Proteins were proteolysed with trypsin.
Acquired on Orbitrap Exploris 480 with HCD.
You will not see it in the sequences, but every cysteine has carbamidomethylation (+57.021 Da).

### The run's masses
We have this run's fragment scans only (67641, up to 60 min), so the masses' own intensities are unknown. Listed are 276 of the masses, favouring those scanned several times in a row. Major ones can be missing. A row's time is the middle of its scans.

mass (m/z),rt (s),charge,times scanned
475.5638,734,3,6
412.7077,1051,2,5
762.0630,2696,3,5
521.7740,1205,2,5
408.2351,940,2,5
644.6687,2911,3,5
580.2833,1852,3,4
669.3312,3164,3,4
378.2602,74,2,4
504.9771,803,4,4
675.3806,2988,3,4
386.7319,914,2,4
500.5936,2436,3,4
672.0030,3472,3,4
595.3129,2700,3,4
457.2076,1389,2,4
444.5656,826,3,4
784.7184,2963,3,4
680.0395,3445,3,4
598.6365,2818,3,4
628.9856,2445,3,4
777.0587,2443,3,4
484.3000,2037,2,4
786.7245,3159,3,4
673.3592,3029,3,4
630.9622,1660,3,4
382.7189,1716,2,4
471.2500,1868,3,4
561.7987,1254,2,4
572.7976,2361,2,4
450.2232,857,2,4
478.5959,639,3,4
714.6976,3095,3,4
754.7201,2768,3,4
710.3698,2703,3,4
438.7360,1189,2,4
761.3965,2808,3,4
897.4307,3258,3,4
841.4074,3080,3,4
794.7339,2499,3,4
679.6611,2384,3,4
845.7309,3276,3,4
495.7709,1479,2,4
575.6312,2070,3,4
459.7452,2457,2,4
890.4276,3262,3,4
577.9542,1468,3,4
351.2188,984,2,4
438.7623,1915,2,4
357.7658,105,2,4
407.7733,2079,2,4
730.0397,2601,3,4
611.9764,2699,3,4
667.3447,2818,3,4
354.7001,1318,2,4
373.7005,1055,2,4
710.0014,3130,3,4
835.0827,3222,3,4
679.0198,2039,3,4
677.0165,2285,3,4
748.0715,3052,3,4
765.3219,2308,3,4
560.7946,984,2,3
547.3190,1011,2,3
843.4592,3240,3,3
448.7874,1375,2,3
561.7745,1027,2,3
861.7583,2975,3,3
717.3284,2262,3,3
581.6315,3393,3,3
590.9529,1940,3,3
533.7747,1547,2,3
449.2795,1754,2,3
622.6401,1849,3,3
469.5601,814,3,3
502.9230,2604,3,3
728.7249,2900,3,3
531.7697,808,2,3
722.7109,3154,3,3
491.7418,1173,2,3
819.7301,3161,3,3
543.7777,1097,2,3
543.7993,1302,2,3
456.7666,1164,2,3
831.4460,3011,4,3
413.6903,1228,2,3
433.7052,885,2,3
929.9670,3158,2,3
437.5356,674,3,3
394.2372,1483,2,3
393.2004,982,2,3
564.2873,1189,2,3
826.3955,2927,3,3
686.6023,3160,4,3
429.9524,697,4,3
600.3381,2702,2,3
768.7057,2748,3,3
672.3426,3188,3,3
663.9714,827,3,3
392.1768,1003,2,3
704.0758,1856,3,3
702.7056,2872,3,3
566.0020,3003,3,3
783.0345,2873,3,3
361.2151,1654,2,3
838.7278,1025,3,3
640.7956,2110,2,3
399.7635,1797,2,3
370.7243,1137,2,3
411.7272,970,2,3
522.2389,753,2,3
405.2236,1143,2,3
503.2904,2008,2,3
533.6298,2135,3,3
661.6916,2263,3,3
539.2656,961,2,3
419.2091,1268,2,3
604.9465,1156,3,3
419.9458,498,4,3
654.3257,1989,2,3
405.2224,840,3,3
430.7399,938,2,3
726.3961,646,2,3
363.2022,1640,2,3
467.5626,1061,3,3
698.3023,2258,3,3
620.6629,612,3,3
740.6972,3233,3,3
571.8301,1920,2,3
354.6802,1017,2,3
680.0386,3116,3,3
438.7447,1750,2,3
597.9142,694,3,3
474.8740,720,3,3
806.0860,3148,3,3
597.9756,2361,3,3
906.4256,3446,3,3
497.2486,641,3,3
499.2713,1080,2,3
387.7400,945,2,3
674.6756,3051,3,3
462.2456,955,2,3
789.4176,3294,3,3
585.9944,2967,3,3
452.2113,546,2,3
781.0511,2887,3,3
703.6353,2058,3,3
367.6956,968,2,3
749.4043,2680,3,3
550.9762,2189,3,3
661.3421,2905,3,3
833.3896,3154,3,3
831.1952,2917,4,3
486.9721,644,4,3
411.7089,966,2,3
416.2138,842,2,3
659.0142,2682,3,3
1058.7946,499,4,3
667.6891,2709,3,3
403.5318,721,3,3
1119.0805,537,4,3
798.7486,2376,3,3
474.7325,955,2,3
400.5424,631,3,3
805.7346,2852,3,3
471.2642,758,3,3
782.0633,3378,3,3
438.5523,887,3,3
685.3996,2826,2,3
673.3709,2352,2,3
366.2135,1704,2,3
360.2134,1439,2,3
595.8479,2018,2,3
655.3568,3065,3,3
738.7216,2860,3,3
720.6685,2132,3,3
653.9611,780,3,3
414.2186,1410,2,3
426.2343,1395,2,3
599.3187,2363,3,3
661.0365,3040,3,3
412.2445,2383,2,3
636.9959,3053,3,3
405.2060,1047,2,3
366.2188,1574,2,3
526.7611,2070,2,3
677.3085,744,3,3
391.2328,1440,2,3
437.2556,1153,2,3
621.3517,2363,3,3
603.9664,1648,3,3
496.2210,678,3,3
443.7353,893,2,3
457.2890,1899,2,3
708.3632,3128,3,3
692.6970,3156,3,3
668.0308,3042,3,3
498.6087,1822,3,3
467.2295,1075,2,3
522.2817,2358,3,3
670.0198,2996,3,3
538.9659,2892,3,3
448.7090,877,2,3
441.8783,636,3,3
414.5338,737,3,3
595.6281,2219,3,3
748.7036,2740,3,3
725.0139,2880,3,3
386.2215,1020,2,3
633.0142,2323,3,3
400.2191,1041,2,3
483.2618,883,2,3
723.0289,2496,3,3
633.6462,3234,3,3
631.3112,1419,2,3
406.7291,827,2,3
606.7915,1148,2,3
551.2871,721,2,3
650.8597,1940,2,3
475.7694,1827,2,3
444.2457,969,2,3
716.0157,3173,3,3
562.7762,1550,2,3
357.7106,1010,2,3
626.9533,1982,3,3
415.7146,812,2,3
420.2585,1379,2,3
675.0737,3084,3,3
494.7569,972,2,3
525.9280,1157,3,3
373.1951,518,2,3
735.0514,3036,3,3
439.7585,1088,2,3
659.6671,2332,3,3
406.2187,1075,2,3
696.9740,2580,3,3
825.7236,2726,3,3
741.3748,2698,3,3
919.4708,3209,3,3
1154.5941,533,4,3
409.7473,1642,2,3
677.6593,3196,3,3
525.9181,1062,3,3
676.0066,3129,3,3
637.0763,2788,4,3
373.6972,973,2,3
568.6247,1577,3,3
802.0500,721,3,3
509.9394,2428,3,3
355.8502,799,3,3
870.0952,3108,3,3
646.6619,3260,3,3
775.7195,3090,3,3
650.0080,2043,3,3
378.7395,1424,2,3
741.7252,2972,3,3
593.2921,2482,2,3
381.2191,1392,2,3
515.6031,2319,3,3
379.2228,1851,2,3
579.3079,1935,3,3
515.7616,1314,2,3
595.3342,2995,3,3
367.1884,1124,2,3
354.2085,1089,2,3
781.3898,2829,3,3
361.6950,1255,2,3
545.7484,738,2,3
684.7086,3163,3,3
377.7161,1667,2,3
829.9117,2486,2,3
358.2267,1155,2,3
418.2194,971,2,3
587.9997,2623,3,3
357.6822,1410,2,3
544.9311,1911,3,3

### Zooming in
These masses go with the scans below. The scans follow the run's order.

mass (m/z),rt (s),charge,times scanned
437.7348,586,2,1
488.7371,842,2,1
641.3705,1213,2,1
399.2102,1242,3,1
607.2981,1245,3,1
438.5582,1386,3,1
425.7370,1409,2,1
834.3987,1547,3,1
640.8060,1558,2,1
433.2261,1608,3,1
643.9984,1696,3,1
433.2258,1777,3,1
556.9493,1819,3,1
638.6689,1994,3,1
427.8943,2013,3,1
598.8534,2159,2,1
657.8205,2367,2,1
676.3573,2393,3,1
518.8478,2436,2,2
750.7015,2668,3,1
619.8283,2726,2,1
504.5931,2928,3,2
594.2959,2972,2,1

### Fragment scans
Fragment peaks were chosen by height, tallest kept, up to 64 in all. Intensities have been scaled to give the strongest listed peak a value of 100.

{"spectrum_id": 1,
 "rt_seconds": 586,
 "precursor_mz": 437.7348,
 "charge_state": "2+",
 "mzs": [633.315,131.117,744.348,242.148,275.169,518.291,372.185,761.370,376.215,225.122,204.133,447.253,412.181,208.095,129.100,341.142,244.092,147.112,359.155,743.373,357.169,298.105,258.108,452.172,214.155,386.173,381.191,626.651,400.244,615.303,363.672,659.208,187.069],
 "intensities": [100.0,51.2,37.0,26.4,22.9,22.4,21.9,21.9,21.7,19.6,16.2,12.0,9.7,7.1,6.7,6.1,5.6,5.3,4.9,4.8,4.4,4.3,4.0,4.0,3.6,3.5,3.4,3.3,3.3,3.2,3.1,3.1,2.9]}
Call: LQDAATAGK
P(correct): 0.99
Fragment ions: 129.100 y1-H2O | 147.112 y1 | 187.069 int DA | 204.133 y2 | 214.155 a2 | 225.122 b2-NH3 | 242.148 b2 | 244.092 int QD | 258.108 int DAA | 275.169 y3 | 359.155 int DAAT | 372.185 y8-H2O++ | 376.215 y4 | 381.191 y8++ | 447.253 y5 | 518.291 y6 | 615.303 y7-H2O | 633.315 y7 | 744.348 y8-NH3 | 761.370 y8

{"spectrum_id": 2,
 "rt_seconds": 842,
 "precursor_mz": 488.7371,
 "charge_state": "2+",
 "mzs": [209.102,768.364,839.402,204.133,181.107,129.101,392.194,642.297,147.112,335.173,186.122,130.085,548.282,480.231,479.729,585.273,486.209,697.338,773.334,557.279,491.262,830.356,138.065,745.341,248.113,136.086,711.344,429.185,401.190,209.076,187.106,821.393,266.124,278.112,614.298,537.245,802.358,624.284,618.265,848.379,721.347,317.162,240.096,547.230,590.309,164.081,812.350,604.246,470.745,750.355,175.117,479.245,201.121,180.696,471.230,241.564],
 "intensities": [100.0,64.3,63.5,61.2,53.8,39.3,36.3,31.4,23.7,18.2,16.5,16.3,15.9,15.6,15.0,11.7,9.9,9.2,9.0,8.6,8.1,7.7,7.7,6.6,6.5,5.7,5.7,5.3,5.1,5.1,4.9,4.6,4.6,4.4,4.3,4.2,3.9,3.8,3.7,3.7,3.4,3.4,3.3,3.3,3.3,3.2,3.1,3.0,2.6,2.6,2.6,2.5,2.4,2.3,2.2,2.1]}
Call: HAGYGVGMGK
P(correct): 0.99
Fragment ions: 129.101 y1-H2O | 130.085 y1-NH3 | 147.112 y1 | 181.107 a2 | 186.122 y2-H2O | 187.106 y2-NH3 | 204.133 y2 | 209.102 b2 | 248.113 b3-H2O | 266.124 b3 | 278.112 int GYG | 317.162 y3-H2O | 335.173 y3 | 392.194 y4 | 401.190 a4 | 429.185 b4 | 479.729 precursor-H2O++ | 480.231 precursor-H2O++ iso1 | 486.209 b5 | 491.262 y5 | 548.282 y6 | 557.279 a6 | 585.273 b6 | 614.298 a7 | 624.284 b7-H2O | 642.297 b7 | 711.344 y7 | 745.341 a8 | 768.364 y8 | 773.334 b8 | 802.358 a9 | 812.350 b9-H2O | 830.356 b9 | 839.402 y9

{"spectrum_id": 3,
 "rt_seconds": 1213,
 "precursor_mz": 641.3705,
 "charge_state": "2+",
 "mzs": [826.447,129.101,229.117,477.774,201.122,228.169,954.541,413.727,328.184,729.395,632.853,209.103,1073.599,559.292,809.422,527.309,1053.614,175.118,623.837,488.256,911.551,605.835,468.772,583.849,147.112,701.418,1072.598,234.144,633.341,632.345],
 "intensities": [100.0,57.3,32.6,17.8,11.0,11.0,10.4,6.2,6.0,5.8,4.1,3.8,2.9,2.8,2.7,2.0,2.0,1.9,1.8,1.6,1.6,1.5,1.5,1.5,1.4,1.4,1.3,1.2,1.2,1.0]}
Call: DLVKPGLAANQR
P(correct): 0.99
Fragment ions: 175.118 y1 | 201.122 a2 | 228.169 int VK | 229.117 b2 | 328.184 b3 | 413.727 y8++ | 477.774 y9++ | 488.256 y4 | 527.309 y10++ | 559.292 y5 | 583.849 y11++ | 632.853 precursor-NH3++ | 729.395 y7 | 809.422 y8-NH3 | 826.447 y8 | 954.541 y9 | 1053.614 y10

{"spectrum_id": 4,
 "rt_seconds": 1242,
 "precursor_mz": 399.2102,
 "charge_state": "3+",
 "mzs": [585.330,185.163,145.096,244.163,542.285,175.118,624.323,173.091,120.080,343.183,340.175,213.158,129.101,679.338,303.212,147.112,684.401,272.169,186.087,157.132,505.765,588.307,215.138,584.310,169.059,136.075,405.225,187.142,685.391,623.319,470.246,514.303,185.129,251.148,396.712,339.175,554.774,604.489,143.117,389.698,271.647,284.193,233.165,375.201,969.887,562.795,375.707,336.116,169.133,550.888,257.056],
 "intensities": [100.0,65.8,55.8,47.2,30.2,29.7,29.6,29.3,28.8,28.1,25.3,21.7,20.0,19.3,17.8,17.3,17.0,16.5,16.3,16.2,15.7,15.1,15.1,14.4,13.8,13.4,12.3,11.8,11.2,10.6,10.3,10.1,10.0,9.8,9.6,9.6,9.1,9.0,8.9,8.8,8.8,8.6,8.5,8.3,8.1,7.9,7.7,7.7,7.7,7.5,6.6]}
Call: ANAFLHHMVR
P(correct): 0.99
Fragment ions: 120.080 imm F | 169.059 b2-NH3 | 175.118 y1 | 186.087 b2 | 271.647 y4++ | 340.175 y5++ | 396.712 y6++ | 405.225 y3 | 470.246 y7++ | 505.765 y8++ | 542.285 y4 | 562.795 y9++ | 679.338 y5

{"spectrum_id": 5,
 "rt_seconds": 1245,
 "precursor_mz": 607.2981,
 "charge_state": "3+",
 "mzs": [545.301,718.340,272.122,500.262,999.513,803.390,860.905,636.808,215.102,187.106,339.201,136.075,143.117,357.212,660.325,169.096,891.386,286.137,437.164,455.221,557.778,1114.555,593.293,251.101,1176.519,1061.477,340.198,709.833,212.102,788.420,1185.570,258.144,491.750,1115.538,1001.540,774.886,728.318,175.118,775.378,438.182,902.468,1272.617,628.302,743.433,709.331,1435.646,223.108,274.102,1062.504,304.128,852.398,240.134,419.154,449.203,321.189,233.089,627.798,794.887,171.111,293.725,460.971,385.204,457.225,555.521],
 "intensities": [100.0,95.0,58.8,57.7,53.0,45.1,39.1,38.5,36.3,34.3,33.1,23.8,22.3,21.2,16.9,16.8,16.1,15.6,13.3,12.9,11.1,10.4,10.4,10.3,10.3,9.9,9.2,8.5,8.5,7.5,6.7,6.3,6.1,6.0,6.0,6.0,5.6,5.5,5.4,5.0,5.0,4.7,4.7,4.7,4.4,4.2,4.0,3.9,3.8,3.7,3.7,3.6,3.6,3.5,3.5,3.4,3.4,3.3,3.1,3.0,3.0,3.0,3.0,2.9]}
Call: VDGIYSADPNKDPTATR
P(correct): 0.99
Fragment ions: 136.075 imm Y | 143.117 int GI-CO | 171.111 int GI | 175.118 y1 | 187.106 a2 | 212.102 int PN | 215.102 b2 | 223.108 int YS-CO | 233.089 int YS-H2O | 251.101 int YS | 272.122 b3 | 274.102 int SAD | 286.137 int DGI | 340.198 int PNK | 357.212 a4 | 385.204 b4 | 437.164 int YSAD | 449.203 int DGIY | 455.221 int DPNK | 491.750 y9-NH3++ | 500.262 y9++ | 545.301 y5 | 557.778 y10++ | 593.293 y11++ | 627.798 y12-H2O++ | 628.302 y12-NH3++ | 636.808 y12++ | 660.325 y6 | 709.331 y13-H2O++ | 709.833 y13-NH3++ | 718.340 y13++ | 774.886 y14++ | 788.420 y7 | 794.887 y15-NH3++ | 803.390 y15++ | 852.398 y16-NH3++ | 860.905 y16++ | 902.468 y8 | 999.513 y9 | 1185.570 y11 | 1272.617 y12

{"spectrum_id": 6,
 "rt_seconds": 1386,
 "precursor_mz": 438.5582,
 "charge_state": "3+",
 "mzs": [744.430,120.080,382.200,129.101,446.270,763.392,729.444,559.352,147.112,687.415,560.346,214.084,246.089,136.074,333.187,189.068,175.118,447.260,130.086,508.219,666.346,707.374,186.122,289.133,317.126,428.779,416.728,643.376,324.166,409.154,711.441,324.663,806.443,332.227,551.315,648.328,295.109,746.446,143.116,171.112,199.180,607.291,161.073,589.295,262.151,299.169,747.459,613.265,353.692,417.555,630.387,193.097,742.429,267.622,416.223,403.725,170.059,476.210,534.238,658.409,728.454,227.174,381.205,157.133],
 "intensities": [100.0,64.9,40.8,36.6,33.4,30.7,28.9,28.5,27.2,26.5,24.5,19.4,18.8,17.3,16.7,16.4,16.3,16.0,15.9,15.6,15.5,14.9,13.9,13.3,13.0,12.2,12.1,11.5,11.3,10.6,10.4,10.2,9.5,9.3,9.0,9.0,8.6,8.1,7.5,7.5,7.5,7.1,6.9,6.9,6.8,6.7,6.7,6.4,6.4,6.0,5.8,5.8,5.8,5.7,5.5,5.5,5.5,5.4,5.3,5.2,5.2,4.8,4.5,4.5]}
Call: FM(+15.99)NVVM(+15.99)LDGKK
P(correct): 0.99
Fragment ions: 120.080 imm F | 129.101 y1-H2O | 130.086 y1-NH3 | 147.112 y1 | 295.109 b2 | 332.227 y3 | 403.725 y7++ | 409.154 b3 | 447.260 y4 | 508.219 b4 | 560.346 y5 | 607.291 b5 | 643.376 y6-CH4SO | 707.374 y6 | 806.443 y7

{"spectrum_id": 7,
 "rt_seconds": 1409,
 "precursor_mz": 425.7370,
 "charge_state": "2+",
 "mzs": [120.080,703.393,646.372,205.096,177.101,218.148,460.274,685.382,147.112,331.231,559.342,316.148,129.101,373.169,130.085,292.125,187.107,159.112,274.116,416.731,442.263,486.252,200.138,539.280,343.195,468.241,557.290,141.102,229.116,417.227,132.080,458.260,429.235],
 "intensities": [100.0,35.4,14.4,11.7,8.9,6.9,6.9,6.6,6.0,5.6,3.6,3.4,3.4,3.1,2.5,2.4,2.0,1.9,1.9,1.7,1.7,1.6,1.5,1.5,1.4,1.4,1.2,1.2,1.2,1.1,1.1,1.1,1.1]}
Call: FGSVELAK
P(correct): 0.99
Fragment ions: 120.080 imm F | 129.101 y1-H2O | 130.085 y1-NH3 | 147.112 y1 | 159.112 int SV-CO | 177.101 a2 | 187.107 int SV | 200.138 y2-H2O | 205.096 b2 | 218.148 y2 | 229.116 int VE | 274.116 b3-H2O | 292.125 b3 | 316.148 int SVE | 331.231 y3 | 343.195 y7-H2O++ | 373.169 int GSVE | 416.731 precursor-H2O++ | 429.235 int SVEL | 442.263 y4-H2O | 460.274 y4 | 559.342 y5 | 646.372 y6 | 685.382 y7-H2O | 703.393 y7

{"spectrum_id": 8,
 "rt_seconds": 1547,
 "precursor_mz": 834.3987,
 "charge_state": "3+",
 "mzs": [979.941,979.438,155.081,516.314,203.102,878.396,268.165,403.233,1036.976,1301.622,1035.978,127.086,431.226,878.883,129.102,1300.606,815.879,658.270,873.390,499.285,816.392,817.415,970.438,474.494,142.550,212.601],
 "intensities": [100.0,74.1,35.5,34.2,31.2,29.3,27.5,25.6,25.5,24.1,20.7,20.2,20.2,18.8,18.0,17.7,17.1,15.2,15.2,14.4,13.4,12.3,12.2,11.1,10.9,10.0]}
Call: GPLYLPDDSKDPNEQAQSSQKPS
P(correct): 0.90
Fragment ions: 127.086 a2 | 155.081 b2 | 203.102 y2 | 268.165 b3 | 403.233 a4 | 431.226 b4 | 815.879 y15++ | 873.390 y16++ | 970.438 y18-H2O++ | 979.438 y18++ | 979.941 y18++ iso1 | 1035.978 y19++ | 1300.606 y12

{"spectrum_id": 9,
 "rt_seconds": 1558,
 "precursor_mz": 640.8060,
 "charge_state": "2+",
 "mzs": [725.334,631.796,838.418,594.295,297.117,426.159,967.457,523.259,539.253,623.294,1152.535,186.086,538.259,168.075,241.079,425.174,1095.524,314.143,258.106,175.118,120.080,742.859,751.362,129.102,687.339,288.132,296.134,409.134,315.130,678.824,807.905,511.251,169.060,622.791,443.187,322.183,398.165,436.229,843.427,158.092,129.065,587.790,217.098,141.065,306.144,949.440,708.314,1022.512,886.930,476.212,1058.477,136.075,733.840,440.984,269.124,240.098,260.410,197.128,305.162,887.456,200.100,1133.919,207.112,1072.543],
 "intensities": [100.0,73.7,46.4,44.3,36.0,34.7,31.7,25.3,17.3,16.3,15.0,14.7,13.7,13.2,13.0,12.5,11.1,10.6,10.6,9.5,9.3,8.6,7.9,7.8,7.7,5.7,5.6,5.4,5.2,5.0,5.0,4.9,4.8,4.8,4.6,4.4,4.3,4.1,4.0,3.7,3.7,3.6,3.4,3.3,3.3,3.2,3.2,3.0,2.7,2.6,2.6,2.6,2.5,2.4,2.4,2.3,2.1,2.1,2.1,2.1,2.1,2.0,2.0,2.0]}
Call: QGQEIMASNFR
P(correct): 0.99
Fragment ions: 120.080 imm F | 158.092 a2 | 168.075 b2-H2O | 169.060 b2-NH3 | 175.118 y1 | 186.086 b2 | 240.098 int QE-H2O | 258.106 int QE | 296.134 b3-H2O | 297.117 b3-NH3 | 305.162 y2-NH3 | 314.143 b3 | 315.130 int GQE | 322.183 y2 | 425.174 b4-H2O | 426.159 b4-NH3 | 436.229 y3 | 443.187 b4 | 523.259 y4 | 538.259 b5-H2O | 539.253 y9-H2O++ | 594.295 y5 | 631.796 precursor-H2O++ | 708.314 y6-NH3 | 725.334 y6 | 838.418 y7 | 949.440 y8-H2O | 967.457 y8 | 1095.524 y9 | 1152.535 y10

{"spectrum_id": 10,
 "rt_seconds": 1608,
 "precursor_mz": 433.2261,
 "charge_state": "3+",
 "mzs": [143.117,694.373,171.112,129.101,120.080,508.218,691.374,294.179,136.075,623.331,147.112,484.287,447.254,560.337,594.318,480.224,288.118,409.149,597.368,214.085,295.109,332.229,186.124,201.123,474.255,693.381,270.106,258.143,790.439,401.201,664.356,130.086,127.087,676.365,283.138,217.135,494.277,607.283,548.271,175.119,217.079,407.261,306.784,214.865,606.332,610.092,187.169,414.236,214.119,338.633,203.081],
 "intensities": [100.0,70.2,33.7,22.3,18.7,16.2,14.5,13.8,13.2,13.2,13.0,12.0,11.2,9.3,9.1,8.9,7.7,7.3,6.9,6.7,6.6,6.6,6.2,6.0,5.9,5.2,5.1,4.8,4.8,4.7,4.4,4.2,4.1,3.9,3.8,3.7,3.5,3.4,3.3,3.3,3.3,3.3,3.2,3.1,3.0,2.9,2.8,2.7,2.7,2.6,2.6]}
Compared with scan 6, the neutral mass is about 16.00 Da lighter. Shared peaks include that scan's b2, b3, b4, b5, y1, y3, y4 and y5. Shifted by that mass: scan 6's y6 to 691.374, y7 to 790.439.
Call: FM(+15.99)NVVMLDGKK
P(correct): 0.99
Fragment ions: 120.080 imm F | 129.101 y1-H2O | 130.086 y1-NH3 | 147.112 y1 | 295.109 b2 | 332.229 y3 | 409.149 b3 | 447.254 y4 | 480.224 a4 | 508.218 b4 | 560.337 y5 | 607.283 b5 | 691.374 y6 | 790.439 y7

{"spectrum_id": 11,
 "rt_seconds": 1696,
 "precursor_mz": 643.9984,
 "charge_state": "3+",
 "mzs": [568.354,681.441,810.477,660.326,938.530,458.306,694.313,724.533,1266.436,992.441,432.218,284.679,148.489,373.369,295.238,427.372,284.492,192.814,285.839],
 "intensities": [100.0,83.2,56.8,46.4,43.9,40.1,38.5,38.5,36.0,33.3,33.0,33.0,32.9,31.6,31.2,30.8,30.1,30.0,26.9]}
Call: RVQIAIEQGQM(+15.99)DLAEGR
P(correct): 0.90
Fragment ions: 284.679 b5++ | 432.218 y4 | 568.354 b5 | 660.326 y6 | 681.441 b6 | 810.477 b7 | 938.530 b8 | 992.441 y9

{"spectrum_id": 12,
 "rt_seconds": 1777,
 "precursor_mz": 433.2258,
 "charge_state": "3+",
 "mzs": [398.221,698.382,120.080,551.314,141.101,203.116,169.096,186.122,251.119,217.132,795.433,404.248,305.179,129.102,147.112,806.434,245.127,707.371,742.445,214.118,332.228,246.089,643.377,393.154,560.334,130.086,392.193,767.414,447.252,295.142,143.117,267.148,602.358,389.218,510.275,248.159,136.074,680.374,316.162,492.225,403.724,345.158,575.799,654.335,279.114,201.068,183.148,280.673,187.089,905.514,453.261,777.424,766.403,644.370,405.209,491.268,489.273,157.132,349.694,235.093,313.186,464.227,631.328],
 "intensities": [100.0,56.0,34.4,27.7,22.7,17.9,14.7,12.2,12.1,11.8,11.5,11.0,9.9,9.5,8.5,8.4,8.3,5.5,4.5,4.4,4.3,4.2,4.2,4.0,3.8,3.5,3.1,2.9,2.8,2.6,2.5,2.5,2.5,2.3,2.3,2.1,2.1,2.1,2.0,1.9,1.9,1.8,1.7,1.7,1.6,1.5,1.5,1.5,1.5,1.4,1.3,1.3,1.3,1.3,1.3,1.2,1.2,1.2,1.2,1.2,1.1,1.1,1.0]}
Same precursor as scan 10, but 3 min later. A modification may sit on another residue here, which would move the fragments between the two sites. Recurring here: scan 10's y1, y3, y4 and y5.
Call: FMNVVM(+15.99)LDGKK
P(correct): 0.99
Fragment ions: 120.080 imm F | 129.102 y1-H2O | 130.086 y1-NH3 | 147.112 y1 | 251.119 a2 | 279.114 b2 | 280.673 y5++ | 313.186 int NVV | 332.228 y3 | 345.158 int MNV | 393.154 b3 | 403.724 y7++ | 447.252 y4 | 453.261 y8++ | 464.227 a4 | 492.225 b4 | 510.275 y9++ | 560.334 y5 | 575.799 y10++ | 643.377 y6-CH4SO | 707.371 y6 | 742.445 y7-CH4SO | 806.434 y7 | 905.514 y8

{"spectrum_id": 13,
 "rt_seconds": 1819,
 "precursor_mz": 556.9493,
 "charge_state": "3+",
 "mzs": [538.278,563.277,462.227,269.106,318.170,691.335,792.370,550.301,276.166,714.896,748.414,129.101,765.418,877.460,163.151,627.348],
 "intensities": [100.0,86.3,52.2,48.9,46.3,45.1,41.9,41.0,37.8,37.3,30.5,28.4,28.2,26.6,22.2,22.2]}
Call: MHIGVPLETQTGETR
P(correct): 0.99
Fragment ions: 269.106 b2 | 276.166 y2 | 318.170 b6++ | 462.227 y4 | 538.278 b5 | 563.277 y5 | 691.335 y6 | 748.414 b7 | 877.460 b8

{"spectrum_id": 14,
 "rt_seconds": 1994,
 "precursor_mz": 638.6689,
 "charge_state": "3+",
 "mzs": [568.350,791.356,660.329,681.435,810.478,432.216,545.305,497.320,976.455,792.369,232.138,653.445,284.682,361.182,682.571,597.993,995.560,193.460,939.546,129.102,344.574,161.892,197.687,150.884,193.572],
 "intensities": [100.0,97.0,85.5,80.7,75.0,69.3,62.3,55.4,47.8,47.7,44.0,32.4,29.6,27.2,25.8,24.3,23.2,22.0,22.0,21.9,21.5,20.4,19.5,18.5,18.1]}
Relative to scan 11, this peptide measures about 15.99 Da lighter. The peaks in common include that scan's b5, b5++, b6, b7, y4 and y6. Shifted by that mass: scan 11's y9 to 976.455.
Call: RVQIAIEQGQMDLAEGR
P(correct): 0.99
Fragment ions: 232.138 y2 | 284.682 b5++ | 361.182 y3 | 432.216 y4 | 497.320 b4 | 545.305 y5 | 568.350 b5 | 653.445 a6 | 660.329 y6 | 681.435 b6 | 791.356 y7 | 810.478 b7 | 976.455 y9 | 995.560 b9

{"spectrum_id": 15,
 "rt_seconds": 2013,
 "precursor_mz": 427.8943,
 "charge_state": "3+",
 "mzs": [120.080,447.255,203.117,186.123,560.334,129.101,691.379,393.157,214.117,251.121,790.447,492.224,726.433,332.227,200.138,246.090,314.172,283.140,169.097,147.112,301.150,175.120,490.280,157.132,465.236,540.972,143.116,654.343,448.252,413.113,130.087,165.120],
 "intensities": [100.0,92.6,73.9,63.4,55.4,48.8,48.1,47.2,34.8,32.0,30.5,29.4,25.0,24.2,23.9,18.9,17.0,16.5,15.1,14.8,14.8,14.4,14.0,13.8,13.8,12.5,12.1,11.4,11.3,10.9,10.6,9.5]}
Against scan 12, this peptide measures about 15.99 Da lighter. Recurring here: that scan's b3, b4, y1, y3, y4 and y5. Shifted by that mass: that scan's y6 to 691.379, y7 to 790.447.
Call: FMNVVMLDGKK
P(correct): 0.99
Fragment ions: 120.080 imm F | 129.101 y1-H2O | 130.087 y1-NH3 | 147.112 y1 | 186.123 int GK | 214.117 int NV | 246.090 int MN | 251.121 a2 | 301.150 int DGK | 332.227 y3 | 393.157 b3 | 447.255 y4 | 492.224 b4 | 560.334 y5 | 691.379 y6 | 790.447 y7

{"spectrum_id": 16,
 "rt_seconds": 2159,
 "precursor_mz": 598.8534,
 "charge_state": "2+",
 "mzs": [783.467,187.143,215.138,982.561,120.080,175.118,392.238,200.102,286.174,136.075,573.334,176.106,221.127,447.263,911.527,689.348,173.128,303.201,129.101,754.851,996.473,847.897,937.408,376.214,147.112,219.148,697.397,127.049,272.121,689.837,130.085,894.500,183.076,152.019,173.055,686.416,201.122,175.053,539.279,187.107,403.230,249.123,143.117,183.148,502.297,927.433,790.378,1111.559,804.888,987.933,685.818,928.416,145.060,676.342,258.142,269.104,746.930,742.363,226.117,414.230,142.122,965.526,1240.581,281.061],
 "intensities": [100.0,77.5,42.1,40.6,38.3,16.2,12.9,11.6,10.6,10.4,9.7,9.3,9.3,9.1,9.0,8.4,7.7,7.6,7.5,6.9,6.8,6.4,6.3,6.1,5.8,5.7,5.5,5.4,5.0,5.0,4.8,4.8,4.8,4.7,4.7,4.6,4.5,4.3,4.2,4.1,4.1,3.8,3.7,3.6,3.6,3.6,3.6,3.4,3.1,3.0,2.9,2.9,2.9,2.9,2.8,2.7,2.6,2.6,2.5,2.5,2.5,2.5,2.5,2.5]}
Call: TIAQPLAVIDR
P(correct): 0.99
Fragment ions: 175.118 y1 | 187.143 a2 | 200.102 int AQ | 215.138 b2 | 226.117 int QP | 286.174 b3 | 392.238 y7++ | 403.230 y3 | 414.230 b4 | 447.263 y8-H2O++ | 502.297 y4 | 573.334 y5 | 686.416 y6 | 783.467 y7 | 894.500 y8-NH3 | 911.527 y8 | 965.526 y9-NH3 | 982.561 y9

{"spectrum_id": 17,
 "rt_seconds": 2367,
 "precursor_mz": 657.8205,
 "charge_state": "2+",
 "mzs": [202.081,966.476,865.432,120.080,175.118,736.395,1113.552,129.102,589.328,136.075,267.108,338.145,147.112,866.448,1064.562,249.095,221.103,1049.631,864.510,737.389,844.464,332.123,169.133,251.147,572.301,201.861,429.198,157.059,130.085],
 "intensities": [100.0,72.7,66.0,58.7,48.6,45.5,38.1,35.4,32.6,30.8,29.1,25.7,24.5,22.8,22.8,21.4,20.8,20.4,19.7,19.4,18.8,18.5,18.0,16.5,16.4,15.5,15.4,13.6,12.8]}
Call: SNFTEFTEAIR
P(correct): 0.99
Fragment ions: 120.080 imm F | 175.118 y1 | 202.081 b2 | 332.123 b3-NH3 | 572.301 y5-NH3 | 589.328 y5 | 736.395 y6 | 865.432 y7 | 966.476 y8 | 1113.552 y9

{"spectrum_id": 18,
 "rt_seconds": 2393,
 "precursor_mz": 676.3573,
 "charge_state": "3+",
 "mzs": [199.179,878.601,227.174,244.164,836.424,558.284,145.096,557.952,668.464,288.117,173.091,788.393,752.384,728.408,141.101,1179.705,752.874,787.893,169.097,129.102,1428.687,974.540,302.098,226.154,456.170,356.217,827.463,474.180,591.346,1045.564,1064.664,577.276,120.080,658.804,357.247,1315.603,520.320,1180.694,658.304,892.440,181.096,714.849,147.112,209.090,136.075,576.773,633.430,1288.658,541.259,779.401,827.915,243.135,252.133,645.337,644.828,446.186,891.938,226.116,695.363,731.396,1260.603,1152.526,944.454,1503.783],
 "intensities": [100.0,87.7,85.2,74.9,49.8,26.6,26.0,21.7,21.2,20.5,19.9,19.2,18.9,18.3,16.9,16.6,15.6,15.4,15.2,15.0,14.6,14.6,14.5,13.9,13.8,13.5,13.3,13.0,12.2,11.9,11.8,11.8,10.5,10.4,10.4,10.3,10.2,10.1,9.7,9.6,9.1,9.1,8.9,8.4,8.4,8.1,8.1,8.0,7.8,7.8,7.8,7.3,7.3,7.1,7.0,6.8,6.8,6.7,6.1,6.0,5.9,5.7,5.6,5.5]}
Call: LLEPAGGTNEAFVHAYLPK
P(correct): 0.99
Fragment ions: 120.080 imm F | 129.102 y1-H2O | 136.075 imm Y | 141.101 int PA-CO | 147.112 y1 | 169.097 int PA | 199.179 a2 | 226.116 int PAG | 226.154 y2-H2O | 227.174 b2 | 243.135 int LE | 244.164 y2 | 356.217 b3 | 357.247 y3 | 520.320 y4 | 557.952 y16+++ | 558.284 y16+++ iso1 | 591.346 y5 | 644.828 y11++ | 695.363 y12++ | 714.849 y13-H2O++ | 728.408 y6 | 752.384 y14++ | 779.401 y15-NH3++ | 787.893 y15++ | 788.393 y15++ iso1 | 827.463 y7 | 827.915 y16-NH3++ | 836.424 y16++ | 891.938 y17-H2O++ | 892.440 b17++ | 974.540 y8 | 1045.564 y9 | 1288.658 y11 | 1503.783 y14

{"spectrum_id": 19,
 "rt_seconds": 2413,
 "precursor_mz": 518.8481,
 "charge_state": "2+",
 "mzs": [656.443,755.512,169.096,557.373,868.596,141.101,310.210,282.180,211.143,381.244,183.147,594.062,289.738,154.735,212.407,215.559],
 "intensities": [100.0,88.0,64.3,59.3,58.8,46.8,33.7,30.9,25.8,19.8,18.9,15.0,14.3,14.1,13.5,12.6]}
Call: APLVVVVIAR
P(correct): 0.90
Fragment ions: 141.101 a2 | 169.096 b2 | 183.147 int PL-CO | 211.143 int PL | 282.180 b3 | 310.210 int PLV | 381.244 b4 | 557.373 y5 | 656.443 y6 | 755.512 y7 | 868.596 y8

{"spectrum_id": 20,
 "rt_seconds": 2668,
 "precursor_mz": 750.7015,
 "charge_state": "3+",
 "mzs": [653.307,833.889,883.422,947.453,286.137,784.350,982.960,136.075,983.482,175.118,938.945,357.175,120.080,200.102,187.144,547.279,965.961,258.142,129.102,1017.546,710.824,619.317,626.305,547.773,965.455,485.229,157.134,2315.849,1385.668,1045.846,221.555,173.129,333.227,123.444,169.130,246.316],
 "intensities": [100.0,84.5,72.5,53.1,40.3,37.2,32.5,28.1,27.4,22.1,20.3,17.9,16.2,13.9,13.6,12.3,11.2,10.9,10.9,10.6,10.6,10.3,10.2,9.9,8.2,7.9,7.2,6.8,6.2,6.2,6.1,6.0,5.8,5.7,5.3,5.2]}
Call: DGLAQVVFDPDRAESFAAADR
P(correct): 0.90
Fragment ions: 120.080 imm F | 175.118 y1 | 200.102 int AQ | 258.142 a3 | 286.137 b3 | 357.175 b4 | 485.229 b5 | 547.279 y10++ | 653.307 y12++ | 710.824 y13++ | 784.350 y14++ | 833.889 y15++ | 883.422 y16++ | 938.945 y17-NH3++ | 947.453 y17++ | 982.960 y18++

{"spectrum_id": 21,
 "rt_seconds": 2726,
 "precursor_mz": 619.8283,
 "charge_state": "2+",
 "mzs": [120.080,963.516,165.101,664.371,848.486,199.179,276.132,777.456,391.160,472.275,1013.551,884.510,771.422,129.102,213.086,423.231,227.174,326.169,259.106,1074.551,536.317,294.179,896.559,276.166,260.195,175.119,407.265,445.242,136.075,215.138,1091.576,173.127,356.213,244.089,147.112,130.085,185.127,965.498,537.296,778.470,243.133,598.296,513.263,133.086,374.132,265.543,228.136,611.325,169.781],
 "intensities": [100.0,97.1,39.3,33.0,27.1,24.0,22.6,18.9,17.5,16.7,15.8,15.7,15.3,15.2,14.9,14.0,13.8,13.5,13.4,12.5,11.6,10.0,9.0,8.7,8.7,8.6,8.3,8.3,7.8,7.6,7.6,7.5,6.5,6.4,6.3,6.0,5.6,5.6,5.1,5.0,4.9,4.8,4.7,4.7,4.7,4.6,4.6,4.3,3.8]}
Call: FQDALQLFTR
P(correct): 0.99
Fragment ions: 120.080 imm F | 175.119 y1 | 185.127 int AL | 244.089 int QD | 259.106 b2-NH3 | 276.132 b2 | 276.166 y2 | 374.132 b3-NH3 | 391.160 b3 | 423.231 y3 | 536.317 y4 | 664.371 y5 | 777.456 y6 | 848.486 y7 | 963.516 y8 | 1074.551 y9-NH3 | 1091.576 y9

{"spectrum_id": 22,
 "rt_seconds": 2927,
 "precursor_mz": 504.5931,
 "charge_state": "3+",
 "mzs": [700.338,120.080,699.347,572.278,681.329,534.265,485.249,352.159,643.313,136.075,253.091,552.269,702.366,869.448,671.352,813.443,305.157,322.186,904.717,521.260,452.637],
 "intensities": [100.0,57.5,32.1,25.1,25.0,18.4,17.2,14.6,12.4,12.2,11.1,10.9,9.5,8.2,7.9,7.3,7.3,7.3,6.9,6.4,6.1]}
Call: HDVLSFLGASYFR
P(correct): 0.99
Fragment ions: 120.080 imm F | 136.075 imm Y | 253.091 b2 | 305.157 y2-NH3 | 322.186 y2 | 352.159 b3 | 485.249 y3 | 534.265 b5-H2O | 552.269 b5 | 572.278 y4 | 643.313 y5 | 671.352 a6 | 681.329 b6-H2O | 699.347 b6 | 700.338 y6 | 869.448 b8

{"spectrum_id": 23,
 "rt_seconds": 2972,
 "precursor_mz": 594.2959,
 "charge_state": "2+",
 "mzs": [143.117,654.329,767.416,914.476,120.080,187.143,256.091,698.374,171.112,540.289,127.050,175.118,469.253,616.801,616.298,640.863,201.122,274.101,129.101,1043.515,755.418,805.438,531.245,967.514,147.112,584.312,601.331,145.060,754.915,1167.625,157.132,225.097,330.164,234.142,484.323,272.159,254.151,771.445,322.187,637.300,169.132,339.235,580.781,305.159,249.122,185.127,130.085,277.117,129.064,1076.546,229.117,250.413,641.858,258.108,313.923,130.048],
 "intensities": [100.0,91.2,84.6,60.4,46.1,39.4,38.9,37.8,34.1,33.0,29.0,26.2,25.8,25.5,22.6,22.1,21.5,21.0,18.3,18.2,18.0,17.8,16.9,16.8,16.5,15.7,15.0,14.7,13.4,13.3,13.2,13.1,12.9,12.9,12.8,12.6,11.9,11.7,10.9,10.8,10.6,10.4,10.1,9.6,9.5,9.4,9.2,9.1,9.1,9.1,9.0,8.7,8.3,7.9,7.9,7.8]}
Call: GTDFLNAFFR
P(correct): 0.99
Fragment ions: 120.080 imm F | 175.118 y1 | 256.091 b3-H2O | 274.101 b3 | 305.159 y2-NH3 | 322.187 y2 | 469.253 y3 | 540.289 y4 | 637.300 y5-NH3 | 654.329 y5 | 767.416 y6 | 914.476 y7

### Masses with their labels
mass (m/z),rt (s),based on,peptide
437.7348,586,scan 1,LQDAATAGK
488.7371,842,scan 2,HAGYGVGMGK
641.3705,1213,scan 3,DLVKPGLAANQR
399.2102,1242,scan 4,ANAFLHHMVR
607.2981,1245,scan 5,VDGIYSADPNKDPTATR
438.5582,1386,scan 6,FM(+15.99)NVVM(+15.99)LDGKK
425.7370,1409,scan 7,FGSVELAK
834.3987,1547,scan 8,GPLYLPDDSKDPNEQAQSSQKPS
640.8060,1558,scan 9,QGQEIMASNFR
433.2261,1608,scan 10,FM(+15.99)NVVMLDGKK
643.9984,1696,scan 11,RVQIAIEQGQM(+15.99)DLAEGR
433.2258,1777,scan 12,FMNVVM(+15.99)LDGKK
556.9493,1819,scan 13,MHIGVPLETQTGETR
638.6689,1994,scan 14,RVQIAIEQGQMDLAEGR
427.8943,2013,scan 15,FMNVVMLDGKK
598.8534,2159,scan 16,TIAQPLAVIDR
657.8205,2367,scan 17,SNFTEFTEAIR
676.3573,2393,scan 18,LLEPAGGTNEAFVHAYLPK
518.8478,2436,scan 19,APLVVVVIAR
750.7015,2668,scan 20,DGLAQVVFDPDRAESFAAADR
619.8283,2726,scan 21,FQDALQLFTR
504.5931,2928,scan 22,HDVLSFLGASYFR
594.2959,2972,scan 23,GTDFLNAFFR